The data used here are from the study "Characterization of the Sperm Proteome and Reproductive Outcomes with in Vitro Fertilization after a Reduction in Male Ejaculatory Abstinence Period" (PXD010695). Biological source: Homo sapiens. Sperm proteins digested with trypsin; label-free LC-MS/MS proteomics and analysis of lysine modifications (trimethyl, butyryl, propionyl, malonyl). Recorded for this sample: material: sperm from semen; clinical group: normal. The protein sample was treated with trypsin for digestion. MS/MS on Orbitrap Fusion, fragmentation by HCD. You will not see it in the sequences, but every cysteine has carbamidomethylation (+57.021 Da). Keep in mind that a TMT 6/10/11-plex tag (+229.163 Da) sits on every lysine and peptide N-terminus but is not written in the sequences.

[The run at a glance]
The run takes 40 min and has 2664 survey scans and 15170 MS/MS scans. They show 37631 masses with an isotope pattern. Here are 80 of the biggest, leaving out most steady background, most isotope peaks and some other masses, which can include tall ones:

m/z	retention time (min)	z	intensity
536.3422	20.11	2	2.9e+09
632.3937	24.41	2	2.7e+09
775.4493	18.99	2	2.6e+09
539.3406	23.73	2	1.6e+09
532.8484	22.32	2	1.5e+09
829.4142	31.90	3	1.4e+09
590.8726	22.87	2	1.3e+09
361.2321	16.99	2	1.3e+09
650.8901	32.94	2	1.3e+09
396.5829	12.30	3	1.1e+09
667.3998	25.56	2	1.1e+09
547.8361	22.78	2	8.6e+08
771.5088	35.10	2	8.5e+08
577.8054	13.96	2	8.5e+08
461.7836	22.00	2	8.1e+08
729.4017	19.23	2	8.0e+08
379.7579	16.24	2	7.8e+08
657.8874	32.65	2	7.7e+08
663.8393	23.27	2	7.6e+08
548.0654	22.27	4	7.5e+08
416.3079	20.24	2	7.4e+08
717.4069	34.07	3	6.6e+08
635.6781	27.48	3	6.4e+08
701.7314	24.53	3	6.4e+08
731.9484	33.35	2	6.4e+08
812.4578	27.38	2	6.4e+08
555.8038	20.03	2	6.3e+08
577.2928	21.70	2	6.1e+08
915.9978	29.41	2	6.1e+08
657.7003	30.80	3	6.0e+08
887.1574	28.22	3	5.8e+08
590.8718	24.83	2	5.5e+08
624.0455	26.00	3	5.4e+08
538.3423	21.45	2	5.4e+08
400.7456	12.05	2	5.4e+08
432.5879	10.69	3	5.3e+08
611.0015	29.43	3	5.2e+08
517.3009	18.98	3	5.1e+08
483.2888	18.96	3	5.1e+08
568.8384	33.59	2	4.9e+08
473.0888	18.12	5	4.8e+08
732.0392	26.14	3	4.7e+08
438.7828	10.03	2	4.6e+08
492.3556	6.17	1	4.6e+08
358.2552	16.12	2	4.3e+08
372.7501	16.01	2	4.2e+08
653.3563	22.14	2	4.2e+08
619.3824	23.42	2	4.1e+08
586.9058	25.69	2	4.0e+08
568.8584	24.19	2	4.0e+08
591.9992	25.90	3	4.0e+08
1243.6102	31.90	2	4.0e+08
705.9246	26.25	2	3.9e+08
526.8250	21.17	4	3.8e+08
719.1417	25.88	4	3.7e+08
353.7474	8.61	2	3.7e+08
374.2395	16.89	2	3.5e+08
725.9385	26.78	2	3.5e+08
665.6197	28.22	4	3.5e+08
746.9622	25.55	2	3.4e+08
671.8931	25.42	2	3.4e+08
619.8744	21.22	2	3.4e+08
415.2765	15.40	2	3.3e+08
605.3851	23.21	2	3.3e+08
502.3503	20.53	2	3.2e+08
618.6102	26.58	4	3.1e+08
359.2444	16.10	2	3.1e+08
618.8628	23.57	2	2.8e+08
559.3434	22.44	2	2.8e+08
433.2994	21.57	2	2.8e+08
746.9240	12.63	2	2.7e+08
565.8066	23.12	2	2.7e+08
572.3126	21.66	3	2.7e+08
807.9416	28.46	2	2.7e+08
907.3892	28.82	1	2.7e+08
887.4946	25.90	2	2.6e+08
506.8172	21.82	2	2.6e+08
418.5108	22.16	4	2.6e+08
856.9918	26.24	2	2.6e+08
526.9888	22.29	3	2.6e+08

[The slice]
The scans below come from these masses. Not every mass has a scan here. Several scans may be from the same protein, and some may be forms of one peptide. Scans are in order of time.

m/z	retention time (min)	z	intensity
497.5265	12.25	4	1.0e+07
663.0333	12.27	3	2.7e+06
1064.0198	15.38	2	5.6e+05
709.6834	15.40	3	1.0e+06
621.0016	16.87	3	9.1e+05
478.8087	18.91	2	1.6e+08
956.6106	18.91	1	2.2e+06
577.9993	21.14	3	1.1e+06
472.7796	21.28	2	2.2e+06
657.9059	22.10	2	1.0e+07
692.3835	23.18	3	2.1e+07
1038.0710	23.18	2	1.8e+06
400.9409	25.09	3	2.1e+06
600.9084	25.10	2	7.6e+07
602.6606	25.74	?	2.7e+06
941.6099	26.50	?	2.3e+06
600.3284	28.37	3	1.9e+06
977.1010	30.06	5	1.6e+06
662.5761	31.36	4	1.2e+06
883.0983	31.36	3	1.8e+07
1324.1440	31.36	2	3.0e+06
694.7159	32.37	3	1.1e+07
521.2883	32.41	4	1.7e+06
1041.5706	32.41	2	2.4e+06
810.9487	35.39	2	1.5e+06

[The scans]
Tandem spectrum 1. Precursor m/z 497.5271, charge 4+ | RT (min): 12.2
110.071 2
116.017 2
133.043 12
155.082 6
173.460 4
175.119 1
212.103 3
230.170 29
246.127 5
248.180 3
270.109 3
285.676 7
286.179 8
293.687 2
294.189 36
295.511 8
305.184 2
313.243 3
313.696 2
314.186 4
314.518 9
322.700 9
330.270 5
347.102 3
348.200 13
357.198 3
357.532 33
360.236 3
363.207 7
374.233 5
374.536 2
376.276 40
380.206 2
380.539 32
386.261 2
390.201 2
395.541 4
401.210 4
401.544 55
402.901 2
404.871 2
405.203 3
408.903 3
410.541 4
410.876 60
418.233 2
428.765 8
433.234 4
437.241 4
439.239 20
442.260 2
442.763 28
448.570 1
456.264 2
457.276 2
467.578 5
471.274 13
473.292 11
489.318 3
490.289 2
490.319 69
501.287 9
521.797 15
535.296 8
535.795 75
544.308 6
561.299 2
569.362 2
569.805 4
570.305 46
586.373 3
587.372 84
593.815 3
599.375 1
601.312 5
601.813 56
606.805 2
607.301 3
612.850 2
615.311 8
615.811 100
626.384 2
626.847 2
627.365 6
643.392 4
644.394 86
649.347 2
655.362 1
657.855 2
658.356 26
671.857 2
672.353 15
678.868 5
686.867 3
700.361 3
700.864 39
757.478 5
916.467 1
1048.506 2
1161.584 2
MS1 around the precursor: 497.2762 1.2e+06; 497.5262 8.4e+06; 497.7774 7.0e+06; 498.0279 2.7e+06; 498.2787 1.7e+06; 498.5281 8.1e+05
Matched peaks: imm(H) 110.071; imm(C(cam)) 133.043; internal GP 155.082; internal PN 212.103; tag ion 230.170; y3-NH3^2+ 285.676; y3^2+ 294.189; b3^3+ 295.511; y4-NH3^2+ 314.186; b4^3+ 314.518; y4^2+ 322.700; internal GEC 347.102; b5^3+ 357.532; b2^2+ 374.233; y1 376.276; b1 390.201; b6^3+ 410.876; b3^2+ 442.763; b7^3+ 448.570; b8^3+ 467.578; b4^2+ 471.274; y2-NH3 473.292; y2 490.319; b5^2+ 535.795; y3-H2O 569.362; y3 587.372; b6-H2O^2+ 606.805; b6-NH3^2+ 607.301; b6^2+ 615.811; y4-H2O 626.384; y4-NH3 627.365; y4 644.394; b7^2+ 672.353; b8^2+ 700.864; y5 757.478
Candidate sequences:
1. CKHGECIGPNK (99%)

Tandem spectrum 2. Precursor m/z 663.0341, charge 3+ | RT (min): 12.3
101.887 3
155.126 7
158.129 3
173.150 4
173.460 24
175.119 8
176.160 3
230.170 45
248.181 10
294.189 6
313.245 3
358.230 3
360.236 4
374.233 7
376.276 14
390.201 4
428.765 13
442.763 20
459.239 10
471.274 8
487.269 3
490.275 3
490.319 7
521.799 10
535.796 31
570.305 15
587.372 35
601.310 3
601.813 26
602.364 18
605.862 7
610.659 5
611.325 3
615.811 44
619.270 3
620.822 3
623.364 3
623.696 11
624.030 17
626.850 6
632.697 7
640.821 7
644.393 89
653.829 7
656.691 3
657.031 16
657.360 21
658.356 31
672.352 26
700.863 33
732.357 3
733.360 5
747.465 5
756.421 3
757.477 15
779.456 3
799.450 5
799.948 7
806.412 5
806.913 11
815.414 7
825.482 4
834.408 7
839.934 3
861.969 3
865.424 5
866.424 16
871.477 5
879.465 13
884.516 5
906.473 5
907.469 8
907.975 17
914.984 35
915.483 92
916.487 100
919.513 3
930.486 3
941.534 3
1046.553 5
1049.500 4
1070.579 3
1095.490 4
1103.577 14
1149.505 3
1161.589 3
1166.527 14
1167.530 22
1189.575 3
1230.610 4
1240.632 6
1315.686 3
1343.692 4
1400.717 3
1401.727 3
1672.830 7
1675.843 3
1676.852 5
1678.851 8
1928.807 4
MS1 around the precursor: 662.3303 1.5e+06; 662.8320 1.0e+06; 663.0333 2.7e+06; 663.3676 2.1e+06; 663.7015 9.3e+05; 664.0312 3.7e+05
The same neutral mass as scan 1, in a different charge state and at about the same time. The peaks in common include that scan's b7^2+, b8^2+, y1, y2, y3, y3^2+, y4 and y5.
Matched peaks: tag ion 230.170; y3^2+ 294.189; b2^2+ 374.233; y1 376.276; b1 390.201; b3^2+ 442.763; b4^2+ 471.274; y2 490.319; b5^2+ 535.796; y3 587.372; b6^2+ 615.811; y9^2+ 620.822; y4 644.393; prec-H2O^3+ 657.031; prec-NH3^3+ 657.360; b7^2+ 672.352; b8^2+ 700.863; b2 747.465; y5 757.477; y10^2+ 799.450; y10^2+ iso1 799.948; b10^2+ 806.412; b3 884.516; b4 941.534; y7 1046.553; b5 1070.579; y8 1103.577; b6 1230.610; y9 1240.632; b7 1343.692; b8 1400.717; b8 iso1 1401.727
Candidate sequences:
1. CKHGECIGPNK (99%)

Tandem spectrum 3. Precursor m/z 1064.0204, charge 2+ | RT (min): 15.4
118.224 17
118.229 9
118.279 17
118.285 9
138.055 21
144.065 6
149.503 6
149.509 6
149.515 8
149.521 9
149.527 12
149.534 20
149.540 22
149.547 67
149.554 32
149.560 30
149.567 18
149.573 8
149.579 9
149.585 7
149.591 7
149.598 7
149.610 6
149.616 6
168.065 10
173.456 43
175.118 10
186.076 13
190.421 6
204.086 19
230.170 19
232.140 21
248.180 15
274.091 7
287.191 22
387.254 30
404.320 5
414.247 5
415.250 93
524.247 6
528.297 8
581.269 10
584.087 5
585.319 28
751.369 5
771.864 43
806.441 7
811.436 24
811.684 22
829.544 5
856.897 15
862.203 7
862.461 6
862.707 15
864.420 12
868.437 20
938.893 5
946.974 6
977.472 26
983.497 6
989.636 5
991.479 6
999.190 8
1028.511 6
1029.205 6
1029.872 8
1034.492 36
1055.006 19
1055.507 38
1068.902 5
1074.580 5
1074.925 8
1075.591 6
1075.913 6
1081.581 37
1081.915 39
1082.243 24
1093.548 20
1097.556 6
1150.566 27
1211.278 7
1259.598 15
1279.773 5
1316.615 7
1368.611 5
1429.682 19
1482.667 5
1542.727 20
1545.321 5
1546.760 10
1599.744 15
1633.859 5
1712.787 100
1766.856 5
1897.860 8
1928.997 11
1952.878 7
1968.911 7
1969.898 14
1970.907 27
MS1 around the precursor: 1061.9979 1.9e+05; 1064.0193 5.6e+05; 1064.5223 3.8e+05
Matched peaks: y1 175.118; tag ion 230.170; y2 232.140; b1 287.191; a2 387.254; b2 415.250; y4 524.247; b3 528.297; y5 581.269; b4 585.319; y7 751.369; y15^2+ 771.864; y17^2+ 856.897; y8 864.420; b7 868.437; y9 977.472; y10 1034.492; prec-H2O^2+ 1055.006; prec-NH3^2+ 1055.507; b9 1093.548; b10 1150.566; y12 1259.598; y13 1316.615; y14 1429.682; y15 1542.727; b14 1546.760; y16 1599.744; y17 1712.787; b16 1766.856
Candidate sequences:
1. GQP(+15.99)GP(+15.99)P(+15.99)GPQGP(+15.99)P(+15.99)GIGYEGR (90%)

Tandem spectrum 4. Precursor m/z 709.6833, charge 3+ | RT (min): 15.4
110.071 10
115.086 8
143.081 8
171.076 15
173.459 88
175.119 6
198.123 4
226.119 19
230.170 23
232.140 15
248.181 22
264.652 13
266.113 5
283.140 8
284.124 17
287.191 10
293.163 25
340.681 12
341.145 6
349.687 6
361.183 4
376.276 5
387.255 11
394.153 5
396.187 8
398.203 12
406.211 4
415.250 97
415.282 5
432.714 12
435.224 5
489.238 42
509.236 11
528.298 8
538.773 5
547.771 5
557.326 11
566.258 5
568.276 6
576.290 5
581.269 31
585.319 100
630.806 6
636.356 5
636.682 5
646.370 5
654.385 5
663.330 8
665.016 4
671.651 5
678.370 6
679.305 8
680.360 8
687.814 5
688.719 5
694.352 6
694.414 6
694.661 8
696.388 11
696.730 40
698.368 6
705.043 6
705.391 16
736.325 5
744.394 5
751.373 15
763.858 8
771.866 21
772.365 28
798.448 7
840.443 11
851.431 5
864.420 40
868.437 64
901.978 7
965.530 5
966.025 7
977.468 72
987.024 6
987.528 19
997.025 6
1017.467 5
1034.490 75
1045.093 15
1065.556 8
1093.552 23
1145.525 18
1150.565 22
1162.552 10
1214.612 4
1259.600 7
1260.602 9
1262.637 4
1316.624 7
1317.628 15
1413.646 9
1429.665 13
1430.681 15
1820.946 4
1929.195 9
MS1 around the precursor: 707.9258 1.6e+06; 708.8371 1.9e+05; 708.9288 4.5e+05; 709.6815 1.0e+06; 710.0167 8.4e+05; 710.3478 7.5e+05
Same neutral mass as scan 3, in a different charge state and at about the same time. Shared peaks include that scan's y7, y8, y9, y10, y12, y13, y14 and y15^2+.
Matched peaks: internal P(+15.99)G-CO 143.081; internal P(+15.99)G 171.076; y1 175.119; internal PQ-CO 198.123; internal PQ 226.119; tag ion 230.170; y2 232.140; internal GPQ 283.140; internal P(+15.99)GP(+15.99) 284.124; b1 287.191; internal GP(+15.99)P(+15.99)G 341.145; y3 361.183; a2 387.255; internal P(+15.99)GPQ 396.187; b2 415.250; y8^2+ 432.714; y9^2+ 489.238; y10-NH3^2+ 509.236; b3 528.298; a4 557.326; internal P(+15.99)P(+15.99)GPQG 566.258; y5 581.269; b4 585.319; b5-H2O 680.360; y6 694.352; b5 698.368; y7 751.373; y15^2+ 771.866; y15^2+ iso1 772.365; a7 840.443; y8 864.420; b7 868.437; y9 977.468; y10-NH3 1017.467; y10 1034.490; a9 1065.556; b9 1093.552; y11-NH3 1145.525; b10 1150.565; y11 1162.552; y12 1259.600; y12 iso1 1260.602; y13 1316.624; y14 1429.665; y14 iso1 1430.681
Candidate sequences:
1. GQP(+15.99)GP(+15.99)P(+15.99)GPQGP(+15.99)P(+15.99)GIGYEGR (90%)

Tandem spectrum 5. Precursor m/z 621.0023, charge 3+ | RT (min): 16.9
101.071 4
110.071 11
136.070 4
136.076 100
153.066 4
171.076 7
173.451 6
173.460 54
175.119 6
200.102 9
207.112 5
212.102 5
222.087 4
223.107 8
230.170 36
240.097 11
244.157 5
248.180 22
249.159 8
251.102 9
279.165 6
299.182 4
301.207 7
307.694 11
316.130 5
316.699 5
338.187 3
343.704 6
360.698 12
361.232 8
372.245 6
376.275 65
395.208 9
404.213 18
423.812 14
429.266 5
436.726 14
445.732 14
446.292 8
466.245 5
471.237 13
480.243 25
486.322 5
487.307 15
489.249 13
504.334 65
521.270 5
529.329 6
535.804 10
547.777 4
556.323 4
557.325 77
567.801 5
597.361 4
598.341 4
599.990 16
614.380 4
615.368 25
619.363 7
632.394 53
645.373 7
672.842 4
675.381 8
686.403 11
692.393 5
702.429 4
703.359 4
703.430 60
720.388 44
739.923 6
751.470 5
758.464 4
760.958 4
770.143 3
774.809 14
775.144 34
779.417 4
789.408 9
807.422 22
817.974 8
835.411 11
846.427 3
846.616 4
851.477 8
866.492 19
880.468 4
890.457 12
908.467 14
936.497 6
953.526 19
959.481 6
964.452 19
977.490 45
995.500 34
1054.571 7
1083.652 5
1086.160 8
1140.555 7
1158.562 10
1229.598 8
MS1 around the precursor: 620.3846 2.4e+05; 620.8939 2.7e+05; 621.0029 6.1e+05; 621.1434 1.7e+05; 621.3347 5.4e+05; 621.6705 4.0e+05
Matched peaks: imm(Q) 101.071; imm(Y) 136.076; internal AQ 200.102; internal YS-CO 223.107; tag ion 230.170; y2-NH3^2+ 244.157; internal YS 251.102; b1 301.207; y3^2+ 316.699; y4-NH3^2+ 343.704; b2 372.245; y1 376.275; b3 429.266; y2-H2O 486.322; y2-NH3 487.307; y2 504.334; a4 529.329; b4 557.325; y3-H2O 614.380; y3-NH3 615.368; y3 632.394; y4-NH3 686.403; a5 692.393; b5-NH3 703.359; y4 703.430; b5 720.388; b6-H2O 789.408; b6 807.422; y5 866.492; a7 880.468; b7-H2O 890.457; b7 908.467; y6-NH3 936.497; y6 953.526; b8-H2O 977.490; b8 995.500; y7 1054.571; b9-H2O 1140.555; b9 1158.562; b10 1229.598
Candidate sequences:
1. AAGQYSTSYAQQK (99%)

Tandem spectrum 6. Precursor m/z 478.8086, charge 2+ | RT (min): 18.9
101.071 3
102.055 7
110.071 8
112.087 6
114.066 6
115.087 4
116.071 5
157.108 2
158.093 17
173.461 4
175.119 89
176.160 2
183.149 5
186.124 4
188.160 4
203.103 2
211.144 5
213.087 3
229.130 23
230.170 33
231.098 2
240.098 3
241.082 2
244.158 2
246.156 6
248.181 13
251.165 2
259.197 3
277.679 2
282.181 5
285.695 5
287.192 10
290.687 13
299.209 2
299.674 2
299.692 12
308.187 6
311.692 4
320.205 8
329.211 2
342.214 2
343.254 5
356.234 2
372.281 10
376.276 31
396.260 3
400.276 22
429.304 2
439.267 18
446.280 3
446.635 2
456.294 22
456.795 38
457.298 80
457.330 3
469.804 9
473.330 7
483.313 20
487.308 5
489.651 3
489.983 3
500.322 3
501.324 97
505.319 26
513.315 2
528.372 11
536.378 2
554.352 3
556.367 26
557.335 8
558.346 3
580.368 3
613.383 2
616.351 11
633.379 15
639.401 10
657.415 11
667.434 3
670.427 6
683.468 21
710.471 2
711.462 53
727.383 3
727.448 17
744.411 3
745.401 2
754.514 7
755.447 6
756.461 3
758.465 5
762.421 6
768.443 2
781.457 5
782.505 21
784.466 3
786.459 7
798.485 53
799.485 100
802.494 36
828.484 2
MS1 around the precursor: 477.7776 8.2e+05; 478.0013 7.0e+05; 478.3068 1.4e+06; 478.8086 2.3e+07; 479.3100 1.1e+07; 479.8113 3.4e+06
Matched peaks: imm(R-NH3) 112.087; y1-H2O 157.108; y1-NH3 158.093; y1 175.119; y2-NH3 229.130; tag ion 230.170; y2 246.156; a1 259.197; internal PLA 282.181; b1 287.192; y3-NH3 342.214; a2 372.281; b2 400.276; y4-NH3 439.267; y4 456.294; prec-H2O^2+ 469.804; a3 473.330; b3-H2O 483.313; b3 501.324; b4-H2O 580.368; y6 670.427; a5 683.468; b5 711.462; b6 782.505
Candidate sequences:
1. GLTPLAR (98%)

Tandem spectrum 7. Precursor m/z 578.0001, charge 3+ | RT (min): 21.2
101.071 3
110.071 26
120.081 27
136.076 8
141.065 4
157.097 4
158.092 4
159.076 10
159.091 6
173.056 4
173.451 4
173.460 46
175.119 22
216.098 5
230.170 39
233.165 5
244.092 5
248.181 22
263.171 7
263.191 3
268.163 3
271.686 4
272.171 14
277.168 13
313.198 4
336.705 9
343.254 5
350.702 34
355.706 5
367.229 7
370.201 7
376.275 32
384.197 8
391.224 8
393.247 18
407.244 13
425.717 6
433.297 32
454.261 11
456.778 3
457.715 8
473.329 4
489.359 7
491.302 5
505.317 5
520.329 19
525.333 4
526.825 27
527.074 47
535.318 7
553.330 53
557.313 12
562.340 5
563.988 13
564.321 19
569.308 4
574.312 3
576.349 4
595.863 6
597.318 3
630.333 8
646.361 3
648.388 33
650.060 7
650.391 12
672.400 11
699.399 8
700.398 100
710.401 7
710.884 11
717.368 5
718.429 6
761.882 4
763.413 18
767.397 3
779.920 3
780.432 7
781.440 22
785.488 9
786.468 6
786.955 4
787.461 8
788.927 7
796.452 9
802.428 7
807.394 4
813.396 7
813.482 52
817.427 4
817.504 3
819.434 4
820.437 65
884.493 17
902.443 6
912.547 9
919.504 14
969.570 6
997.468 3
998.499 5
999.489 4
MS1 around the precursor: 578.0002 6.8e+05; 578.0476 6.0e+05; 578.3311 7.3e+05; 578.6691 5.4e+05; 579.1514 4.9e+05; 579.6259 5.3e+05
Matched peaks: imm(H) 110.071; imm(F) 120.081; internal AGS 216.098; tag ion 230.170; b3-H2O^2+ 268.163; b3^2+ 277.168; b4^2+ 350.702; b1 367.229; y1 376.275; b5^2+ 407.244; y2 433.297; b2 454.261; b6^2+ 456.778; y3 520.329; a3 525.333; b3-H2O 535.318; b3 553.330; y5 648.388; a4 672.400; b4 700.398; a5 785.488; y7-NH3 802.428; b5 813.482; b6 912.547; b7 969.570
Candidate sequences:
1. HSVFIVGNAGSGK selected as M+1 (90%)

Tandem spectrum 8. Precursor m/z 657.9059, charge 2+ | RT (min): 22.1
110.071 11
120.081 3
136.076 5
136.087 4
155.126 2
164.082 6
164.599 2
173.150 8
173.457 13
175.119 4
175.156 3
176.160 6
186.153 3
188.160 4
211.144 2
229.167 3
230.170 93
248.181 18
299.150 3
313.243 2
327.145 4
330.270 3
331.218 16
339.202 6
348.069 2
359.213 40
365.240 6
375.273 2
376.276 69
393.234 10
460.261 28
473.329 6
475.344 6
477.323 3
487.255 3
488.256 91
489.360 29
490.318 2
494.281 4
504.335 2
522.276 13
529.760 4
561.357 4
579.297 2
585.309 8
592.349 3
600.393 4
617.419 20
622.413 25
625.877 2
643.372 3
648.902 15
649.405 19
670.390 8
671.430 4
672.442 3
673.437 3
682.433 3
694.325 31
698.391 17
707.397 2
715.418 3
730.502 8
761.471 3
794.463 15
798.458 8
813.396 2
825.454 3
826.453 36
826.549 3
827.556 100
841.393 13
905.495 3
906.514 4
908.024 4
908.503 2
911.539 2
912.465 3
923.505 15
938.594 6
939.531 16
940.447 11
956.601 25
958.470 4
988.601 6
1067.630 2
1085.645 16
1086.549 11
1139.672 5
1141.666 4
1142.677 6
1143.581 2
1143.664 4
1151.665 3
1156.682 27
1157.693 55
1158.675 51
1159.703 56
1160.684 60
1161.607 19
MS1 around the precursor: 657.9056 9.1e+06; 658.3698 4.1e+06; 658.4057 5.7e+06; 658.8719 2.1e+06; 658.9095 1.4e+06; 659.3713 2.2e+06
Matched peaks: internal PL 211.144; tag ion 230.170; a1 331.218; internal PLQ 339.202; b1 359.213; y1 376.276; a2 460.261; b2 488.256; y2 489.360; b3 585.309; y3-NH3 600.393; y3 617.419; prec-H2O^2+ 648.902; prec-H2O^2+ iso1 649.405; b4 698.391; y4 730.502; a5 798.458; b5 826.453; y5 827.556; a6 911.539; y6-H2O 938.594; b6 939.531; y6 956.601
Candidate sequences:
1. EEPLQLK (99%)

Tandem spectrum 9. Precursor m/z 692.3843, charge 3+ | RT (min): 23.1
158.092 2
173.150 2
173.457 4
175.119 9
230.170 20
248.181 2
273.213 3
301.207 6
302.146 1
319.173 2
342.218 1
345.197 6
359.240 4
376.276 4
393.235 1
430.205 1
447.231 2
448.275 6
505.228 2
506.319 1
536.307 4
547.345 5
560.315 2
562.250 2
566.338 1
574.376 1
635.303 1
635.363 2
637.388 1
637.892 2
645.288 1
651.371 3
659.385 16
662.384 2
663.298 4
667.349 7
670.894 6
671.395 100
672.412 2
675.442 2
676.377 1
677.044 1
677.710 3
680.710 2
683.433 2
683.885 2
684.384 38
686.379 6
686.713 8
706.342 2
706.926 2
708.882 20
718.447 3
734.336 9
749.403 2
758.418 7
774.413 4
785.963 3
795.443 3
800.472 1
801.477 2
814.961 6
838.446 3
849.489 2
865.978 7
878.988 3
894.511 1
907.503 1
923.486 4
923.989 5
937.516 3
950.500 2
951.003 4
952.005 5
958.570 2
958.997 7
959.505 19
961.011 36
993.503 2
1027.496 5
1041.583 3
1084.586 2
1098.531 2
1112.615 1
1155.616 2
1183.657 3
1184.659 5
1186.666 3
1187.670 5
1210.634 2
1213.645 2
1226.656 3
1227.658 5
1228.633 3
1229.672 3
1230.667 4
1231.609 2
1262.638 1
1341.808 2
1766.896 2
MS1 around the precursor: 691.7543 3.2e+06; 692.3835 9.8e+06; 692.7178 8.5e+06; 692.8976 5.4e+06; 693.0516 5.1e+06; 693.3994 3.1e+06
Matched peaks: y1-NH3 158.092; y1 175.119; tag ion 230.170; y3-NH3 302.146; y3 319.173; b1 345.197; y4-NH3 430.205; y4 447.231; b2 505.228; y5 560.315; b3 562.250; y8^2+ 566.338; a4 635.303; b4-H2O 645.288; b8^2+ 651.371; y6 659.385; b4 663.298; internal PLKD 683.433; prec-H2O^3+ 686.379; prec-NH3^3+ 686.713; a5 706.342; y11^2+ 706.926; b9^2+ 708.882; b5 734.336; b10^2+ 758.418; y7 774.413; y13^2+ 785.963; b11^2+ 814.961; y14^2+ 865.978; b12^2+ 878.988; b13^2+ 907.503; y10 1341.808
Candidate sequences:
1. DCGTAPLKDVLQGSR (99%)

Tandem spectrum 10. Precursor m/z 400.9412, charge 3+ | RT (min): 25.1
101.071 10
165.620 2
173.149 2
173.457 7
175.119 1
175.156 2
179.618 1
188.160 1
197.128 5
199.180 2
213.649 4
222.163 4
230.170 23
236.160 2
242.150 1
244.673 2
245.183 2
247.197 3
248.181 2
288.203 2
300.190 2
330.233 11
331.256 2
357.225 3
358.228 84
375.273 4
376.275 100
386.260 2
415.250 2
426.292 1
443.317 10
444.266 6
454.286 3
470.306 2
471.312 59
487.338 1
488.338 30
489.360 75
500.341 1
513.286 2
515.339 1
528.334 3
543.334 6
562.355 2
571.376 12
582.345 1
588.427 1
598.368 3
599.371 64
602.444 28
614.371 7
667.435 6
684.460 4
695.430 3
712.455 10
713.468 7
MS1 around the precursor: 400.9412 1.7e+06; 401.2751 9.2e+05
Matched peaks: imm(Q) 101.071; tag ion 230.170; internal LGA 242.150; y2^2+ 245.183; a1 330.233; b1 358.228; y1 376.275; a2 443.317; b2-NH3 454.286; b2 471.312; y2 489.360; a3 500.341; b3 528.334; a4 571.376; b4-NH3 582.345; b4 599.371; y3 602.444; a5 684.460; b5-NH3 695.430; b5 712.455
Candidate sequences:
1. QLGAILK (99%)

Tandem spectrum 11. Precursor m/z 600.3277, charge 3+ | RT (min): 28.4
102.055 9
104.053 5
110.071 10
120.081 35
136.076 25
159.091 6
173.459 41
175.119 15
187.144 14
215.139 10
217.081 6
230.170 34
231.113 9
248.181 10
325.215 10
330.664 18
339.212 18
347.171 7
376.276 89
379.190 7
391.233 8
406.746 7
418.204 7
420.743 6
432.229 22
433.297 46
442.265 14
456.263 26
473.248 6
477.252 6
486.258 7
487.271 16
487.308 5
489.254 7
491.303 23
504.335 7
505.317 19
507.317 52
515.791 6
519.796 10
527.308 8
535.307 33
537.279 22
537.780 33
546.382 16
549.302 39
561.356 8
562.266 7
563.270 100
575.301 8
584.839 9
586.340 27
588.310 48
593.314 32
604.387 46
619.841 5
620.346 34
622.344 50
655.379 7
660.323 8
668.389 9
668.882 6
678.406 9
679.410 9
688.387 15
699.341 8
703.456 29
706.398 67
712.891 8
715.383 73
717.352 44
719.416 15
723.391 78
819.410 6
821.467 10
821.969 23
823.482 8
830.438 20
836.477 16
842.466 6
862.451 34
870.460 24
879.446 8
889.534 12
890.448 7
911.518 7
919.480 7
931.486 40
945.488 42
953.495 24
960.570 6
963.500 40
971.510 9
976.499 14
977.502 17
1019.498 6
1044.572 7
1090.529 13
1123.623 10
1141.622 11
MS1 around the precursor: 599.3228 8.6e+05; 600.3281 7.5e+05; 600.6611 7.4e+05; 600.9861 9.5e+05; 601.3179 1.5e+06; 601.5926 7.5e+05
Matched peaks: imm(E) 102.055; imm(M) 104.053; imm(F) 120.081; tag ion 230.170; y1 376.276; b2 487.271; y2 507.317; b3 586.340; y3 622.344; b4 715.383; y4 723.391; y5 836.477; b5 862.451; b6-H2O 945.488; b6 963.500
Candidate sequences:
1. QEVEFTITDMK (99%)

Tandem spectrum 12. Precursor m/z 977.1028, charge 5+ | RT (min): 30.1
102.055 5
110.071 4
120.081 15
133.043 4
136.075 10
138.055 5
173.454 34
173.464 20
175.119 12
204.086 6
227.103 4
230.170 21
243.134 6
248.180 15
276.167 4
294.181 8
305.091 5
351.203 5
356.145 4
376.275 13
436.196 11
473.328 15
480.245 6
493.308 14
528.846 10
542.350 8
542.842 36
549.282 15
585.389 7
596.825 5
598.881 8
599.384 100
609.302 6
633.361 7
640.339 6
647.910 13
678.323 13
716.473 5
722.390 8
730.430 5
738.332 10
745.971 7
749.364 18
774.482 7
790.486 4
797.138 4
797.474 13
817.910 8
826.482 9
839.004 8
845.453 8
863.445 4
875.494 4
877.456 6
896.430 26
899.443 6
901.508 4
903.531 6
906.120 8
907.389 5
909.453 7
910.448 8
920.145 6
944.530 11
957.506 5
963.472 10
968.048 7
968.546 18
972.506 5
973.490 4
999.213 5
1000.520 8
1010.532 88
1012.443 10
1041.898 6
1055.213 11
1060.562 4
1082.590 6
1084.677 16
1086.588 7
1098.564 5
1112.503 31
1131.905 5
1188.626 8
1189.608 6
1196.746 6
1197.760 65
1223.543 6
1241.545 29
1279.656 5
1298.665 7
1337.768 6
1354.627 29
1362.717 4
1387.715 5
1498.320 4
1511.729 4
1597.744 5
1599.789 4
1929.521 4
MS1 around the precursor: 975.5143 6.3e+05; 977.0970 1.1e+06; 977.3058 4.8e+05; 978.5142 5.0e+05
Matched peaks: imm(E) 102.055; imm(F) 120.081; imm(C(cam)) 133.043; imm(Y) 136.075; y1 175.119; internal EP 227.103; tag ion 230.170; internal LE 243.134; y2 276.167; internal PPV 294.181; internal CSG 305.091; internal PPVG 351.203; internal EEP 356.145; y3 436.196; internal PPVGE 480.245; b5^2+ 493.308; internal PKS 542.350; b6^2+ 542.842; y4 549.282; b7^2+ 599.384; b8^2+ 647.910; y5 678.323; b2 716.473; b10^2+ 745.971; y6 749.364; b11^2+ 774.482; b16^3+ 797.138; b16^3+ iso1 797.474; b12^2+ 839.004; y7 896.430; b19^3+ 901.508; b13^2+ 903.531; b20^3+ 944.530; b14^2+ 968.048; b14^2+ iso1 968.546; b6 1084.677; y9 1112.503; b7 1197.760; y10-H2O 1223.543; y10 1241.545; y11 1354.627; y14 1597.744
Candidate sequences:
1. EKPATVLPPVGEEEPKSPEEYQCSGVLETDFAELCTR selected as M+2 (98%)

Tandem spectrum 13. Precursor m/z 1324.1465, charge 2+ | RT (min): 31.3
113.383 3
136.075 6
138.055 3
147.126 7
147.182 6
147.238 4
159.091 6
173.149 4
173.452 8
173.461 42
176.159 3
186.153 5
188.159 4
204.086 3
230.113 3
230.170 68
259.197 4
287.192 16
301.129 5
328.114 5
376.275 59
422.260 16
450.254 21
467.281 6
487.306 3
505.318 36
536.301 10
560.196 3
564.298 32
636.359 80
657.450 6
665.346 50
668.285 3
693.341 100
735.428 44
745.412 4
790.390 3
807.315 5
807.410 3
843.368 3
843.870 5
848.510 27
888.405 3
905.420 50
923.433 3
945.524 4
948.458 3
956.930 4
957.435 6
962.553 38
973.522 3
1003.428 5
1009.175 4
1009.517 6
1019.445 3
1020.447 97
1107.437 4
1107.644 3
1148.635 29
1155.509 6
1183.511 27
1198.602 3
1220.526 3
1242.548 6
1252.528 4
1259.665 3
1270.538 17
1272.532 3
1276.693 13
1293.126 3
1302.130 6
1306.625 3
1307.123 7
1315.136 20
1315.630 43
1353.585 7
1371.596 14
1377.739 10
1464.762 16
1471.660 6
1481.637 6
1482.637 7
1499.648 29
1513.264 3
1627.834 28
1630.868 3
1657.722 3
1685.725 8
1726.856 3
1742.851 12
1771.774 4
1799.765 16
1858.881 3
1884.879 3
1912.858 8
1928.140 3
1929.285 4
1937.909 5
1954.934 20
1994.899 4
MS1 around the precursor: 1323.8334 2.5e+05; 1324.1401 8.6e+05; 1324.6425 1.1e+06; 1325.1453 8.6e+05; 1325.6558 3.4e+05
Matched peaks: imm(Y) 136.075; imm(W) 159.091; internal TQ 230.113; tag ion 230.170; a1 259.197; b1 287.192; internal WN 301.129; internal PDD 328.114; y1 376.275; a2 422.260; b2 450.254; y2-H2O 487.306; y2 505.318; a3 536.301; b3 564.298; y3 636.359; a4 665.346; b4 693.341; y4 735.428; b5 790.390; y5 848.510; b6 905.420; y6-NH3 945.524; y6 962.553; b7-NH3 1003.428; b7 1020.447; y7 1148.635; a8 1155.509; b8 1183.511; a9 1242.548; b9-H2O 1252.528; y8-NH3 1259.665; b9 1270.538; y8 1276.693; prec-H2O^2+ 1315.136; prec-NH3^2+ 1315.630; b10-H2O 1353.585; b10 1371.596; y9 1377.739; y10 1464.762; a11 1471.660; b11-H2O 1481.637; b11-H2O iso1 1482.637; b11 1499.648; y11 1627.834; a12 1657.722; b12 1685.725; y12 1742.851; a13 1771.774; b13 1799.765; b14 1912.858; y14-NH3 1937.909; y14 1954.934; b15-NH3 1994.899
Candidate sequences:
1. GYNEPDDYSTQWNLVMEK (99%)

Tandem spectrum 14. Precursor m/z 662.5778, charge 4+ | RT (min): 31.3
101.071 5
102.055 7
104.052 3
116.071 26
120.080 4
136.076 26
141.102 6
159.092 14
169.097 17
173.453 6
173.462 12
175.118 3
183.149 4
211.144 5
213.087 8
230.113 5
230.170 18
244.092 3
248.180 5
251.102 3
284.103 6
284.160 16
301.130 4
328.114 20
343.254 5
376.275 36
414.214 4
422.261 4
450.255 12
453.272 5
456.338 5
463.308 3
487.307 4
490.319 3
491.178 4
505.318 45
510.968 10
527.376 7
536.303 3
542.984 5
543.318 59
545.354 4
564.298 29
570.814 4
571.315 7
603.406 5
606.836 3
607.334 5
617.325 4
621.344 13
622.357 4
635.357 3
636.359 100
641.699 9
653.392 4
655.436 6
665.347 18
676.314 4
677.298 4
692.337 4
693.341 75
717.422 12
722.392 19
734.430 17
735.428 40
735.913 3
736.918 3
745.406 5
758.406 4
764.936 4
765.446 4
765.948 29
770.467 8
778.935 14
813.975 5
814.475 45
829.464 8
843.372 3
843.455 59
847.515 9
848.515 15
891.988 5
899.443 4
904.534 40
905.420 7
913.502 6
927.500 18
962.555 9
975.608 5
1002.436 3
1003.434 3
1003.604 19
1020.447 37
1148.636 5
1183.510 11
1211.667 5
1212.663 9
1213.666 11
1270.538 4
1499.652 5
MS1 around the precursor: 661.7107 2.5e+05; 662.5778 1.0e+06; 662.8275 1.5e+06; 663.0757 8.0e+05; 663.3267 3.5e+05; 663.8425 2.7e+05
Same neutral mass as scan 13, in a different charge state and at about the same time. Shared peaks include scan 13's b11, y1, y2, y3, y4, y5, y6 and y7.
Matched peaks: imm(Q) 101.071; imm(E) 102.055; imm(M) 104.052; imm(Y) 136.076; imm(W) 159.092; internal PD 213.087; internal TQ 230.113; tag ion 230.170; internal NE 244.092; internal YS 251.102; internal WN 301.130; internal PDD 328.114; y1 376.275; internal WNL 414.214; a2 422.261; b2 450.255; y2-H2O 487.307; internal PDDY 491.178; y2 505.318; a3 536.303; b3 564.298; y3 636.359; a4 665.347; b4-NH3 676.314; b4 693.341; y4-H2O 717.422; y4 735.428; y5 848.515; b6 905.420; y6 962.555; b7-H2O 1002.436; b7-H2O iso1 1003.434; b7 1020.447; y7 1148.636; b8 1183.510; b9 1270.538; b11 1499.652
Candidate sequences:
1. GYNEPDDYSTQWNLVMEK (99%)

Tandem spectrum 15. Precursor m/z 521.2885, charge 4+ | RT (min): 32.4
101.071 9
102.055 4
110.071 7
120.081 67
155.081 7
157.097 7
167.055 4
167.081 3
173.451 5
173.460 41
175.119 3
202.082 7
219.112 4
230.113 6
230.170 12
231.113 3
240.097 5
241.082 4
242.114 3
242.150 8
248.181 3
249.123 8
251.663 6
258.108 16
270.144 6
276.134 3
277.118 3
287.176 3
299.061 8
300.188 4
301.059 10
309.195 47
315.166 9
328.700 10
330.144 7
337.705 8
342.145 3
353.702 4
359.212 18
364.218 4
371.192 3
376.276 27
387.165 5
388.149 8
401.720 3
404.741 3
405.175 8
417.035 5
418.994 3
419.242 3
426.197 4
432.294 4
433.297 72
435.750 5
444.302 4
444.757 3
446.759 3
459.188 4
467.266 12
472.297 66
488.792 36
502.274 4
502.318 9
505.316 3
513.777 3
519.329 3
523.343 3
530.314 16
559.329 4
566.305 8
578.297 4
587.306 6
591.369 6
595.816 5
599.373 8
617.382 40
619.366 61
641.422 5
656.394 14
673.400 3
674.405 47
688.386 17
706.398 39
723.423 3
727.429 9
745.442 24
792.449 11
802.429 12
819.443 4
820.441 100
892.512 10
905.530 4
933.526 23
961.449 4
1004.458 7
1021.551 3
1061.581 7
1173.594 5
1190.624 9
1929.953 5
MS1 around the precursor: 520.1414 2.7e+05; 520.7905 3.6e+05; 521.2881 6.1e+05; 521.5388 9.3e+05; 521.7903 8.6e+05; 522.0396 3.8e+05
Matched peaks: imm(Q) 101.071; imm(E) 102.055; imm(F) 120.081; internal GP 155.081; internal SN 202.082; internal FA 219.112; internal QE-CO 230.113; tag ion 230.170; internal QE-H2O 240.097; internal GPS 242.114; internal LQ 242.150; internal EF-CO 249.123; y3-H2O^2+ 251.663; internal QE 258.108; internal FAG 276.134; internal EF 277.118; y4-H2O^2+ 300.188; y4^2+ 309.195; internal SNL 315.166; y5-H2O^2+ 328.700; y5^2+ 337.705; b1 359.212; y6-H2O^2+ 364.218; internal LQE 371.192; y1 376.276; internal QEF-H2O 387.165; internal QEF 405.175; y2 433.297; a2 444.302; y7^2+ 446.759; b2 472.297; y8-H2O^2+ 502.274; y3-H2O 502.318; y9-H2O^2+ 566.305; a3 591.369; y4-H2O 599.373; y4 617.382; b3 619.366; y5-H2O 656.394; y5 674.405; b4-H2O 688.386; b4 706.398; y6-H2O 727.429; y6 745.442; a5 792.449; b5-H2O 802.429; b5 820.441; y7 892.512; a6 905.530; b6 933.526; y8 1021.551; b7 1061.581; b8-NH3 1173.594; b8 1190.624
Candidate sequences:
1. ELFSNLQEFAGPSGK (99%)

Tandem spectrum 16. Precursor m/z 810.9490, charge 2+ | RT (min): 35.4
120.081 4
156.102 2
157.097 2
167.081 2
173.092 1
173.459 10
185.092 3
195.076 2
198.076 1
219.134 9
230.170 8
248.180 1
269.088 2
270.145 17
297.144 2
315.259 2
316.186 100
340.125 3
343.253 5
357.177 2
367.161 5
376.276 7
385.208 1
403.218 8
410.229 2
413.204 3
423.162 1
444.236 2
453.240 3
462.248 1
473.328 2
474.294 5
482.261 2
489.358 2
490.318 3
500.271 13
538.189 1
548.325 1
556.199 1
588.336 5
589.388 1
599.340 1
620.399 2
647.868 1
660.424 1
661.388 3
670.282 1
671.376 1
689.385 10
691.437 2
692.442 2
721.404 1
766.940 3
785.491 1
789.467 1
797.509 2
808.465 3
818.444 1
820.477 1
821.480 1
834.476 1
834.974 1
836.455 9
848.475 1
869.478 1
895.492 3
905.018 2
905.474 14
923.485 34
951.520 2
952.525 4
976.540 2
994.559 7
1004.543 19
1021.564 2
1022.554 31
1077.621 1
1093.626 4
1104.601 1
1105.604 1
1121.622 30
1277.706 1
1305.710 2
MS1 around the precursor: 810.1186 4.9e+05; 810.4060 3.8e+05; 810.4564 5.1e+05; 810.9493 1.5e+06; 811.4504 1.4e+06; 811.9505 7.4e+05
Matched peaks: no assignments
Candidate sequences: unknown

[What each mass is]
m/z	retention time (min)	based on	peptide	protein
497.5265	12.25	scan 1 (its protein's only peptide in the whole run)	CKHGECIGPNK	NPNT (rests on one peptide)
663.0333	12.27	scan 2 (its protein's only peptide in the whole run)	CKHGECIGPNK	NPNT (rests on one peptide)
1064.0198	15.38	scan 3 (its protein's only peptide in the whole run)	GQP(+15.99)GP(+15.99)P(+15.99)GPQGP(+15.99)P(+15.99)GIGYEGR	COL18A1 (rests on one peptide)
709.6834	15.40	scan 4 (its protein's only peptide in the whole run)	GQP(+15.99)GP(+15.99)P(+15.99)GPQGP(+15.99)P(+15.99)GIGYEGR	COL18A1 (rests on one peptide)
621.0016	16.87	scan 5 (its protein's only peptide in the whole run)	AAGQYSTSYAQQK	OPA1 (or a close relative) (rests on one peptide)
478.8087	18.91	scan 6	GLTPLAR	ACAT2
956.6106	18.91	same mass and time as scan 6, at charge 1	GLTPLAR	ACAT2
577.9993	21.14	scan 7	HSVFIVGNAGSGK selected as M+1	-
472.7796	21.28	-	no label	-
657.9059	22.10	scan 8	EEPLQLK	CFAP65
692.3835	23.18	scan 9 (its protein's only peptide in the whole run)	DCGTAPLKDVLQGSR	TMPRSS12 (rests on one peptide)
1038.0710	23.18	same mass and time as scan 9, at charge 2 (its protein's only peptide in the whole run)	DCGTAPLKDVLQGSR	TMPRSS12 (rests on one peptide)
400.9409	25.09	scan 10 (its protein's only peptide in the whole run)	QLGAILK	MCAT (rests on one peptide)
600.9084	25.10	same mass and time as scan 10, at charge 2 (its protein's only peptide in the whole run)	QLGAILK	MCAT (rests on one peptide)
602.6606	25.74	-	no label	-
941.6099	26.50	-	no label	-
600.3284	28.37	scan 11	QEVEFTITDMK	CFAP65
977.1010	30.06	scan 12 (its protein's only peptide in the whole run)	EKPATVLPPVGEEEPKSPEEYQCSGVLETDFAELCTR selected as M+2	LRRC71 (rests on one peptide)
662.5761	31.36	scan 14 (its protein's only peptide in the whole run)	GYNEPDDYSTQWNLVMEK	TSPAN16 (rests on one peptide)
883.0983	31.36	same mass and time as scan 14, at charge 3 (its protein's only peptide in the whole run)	GYNEPDDYSTQWNLVMEK	TSPAN16 (rests on one peptide)
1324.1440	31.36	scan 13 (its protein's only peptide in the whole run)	GYNEPDDYSTQWNLVMEK	TSPAN16 (rests on one peptide)
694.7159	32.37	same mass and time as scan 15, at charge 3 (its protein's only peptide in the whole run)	ELFSNLQEFAGPSGK	TMT1A (rests on one peptide)
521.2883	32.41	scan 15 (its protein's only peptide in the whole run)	ELFSNLQEFAGPSGK	TMT1A (rests on one peptide)
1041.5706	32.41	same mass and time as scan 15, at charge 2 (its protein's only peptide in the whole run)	ELFSNLQEFAGPSGK	TMT1A (rests on one peptide)
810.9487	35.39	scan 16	no label	-

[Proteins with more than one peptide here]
- Scans 8 and 11: 2 peptides of Cilia- and flagella-associated protein 65 (CFAP65, Q6ZU64). These scans cover residues 873-879 and 1546-1556 of its 1925 residues.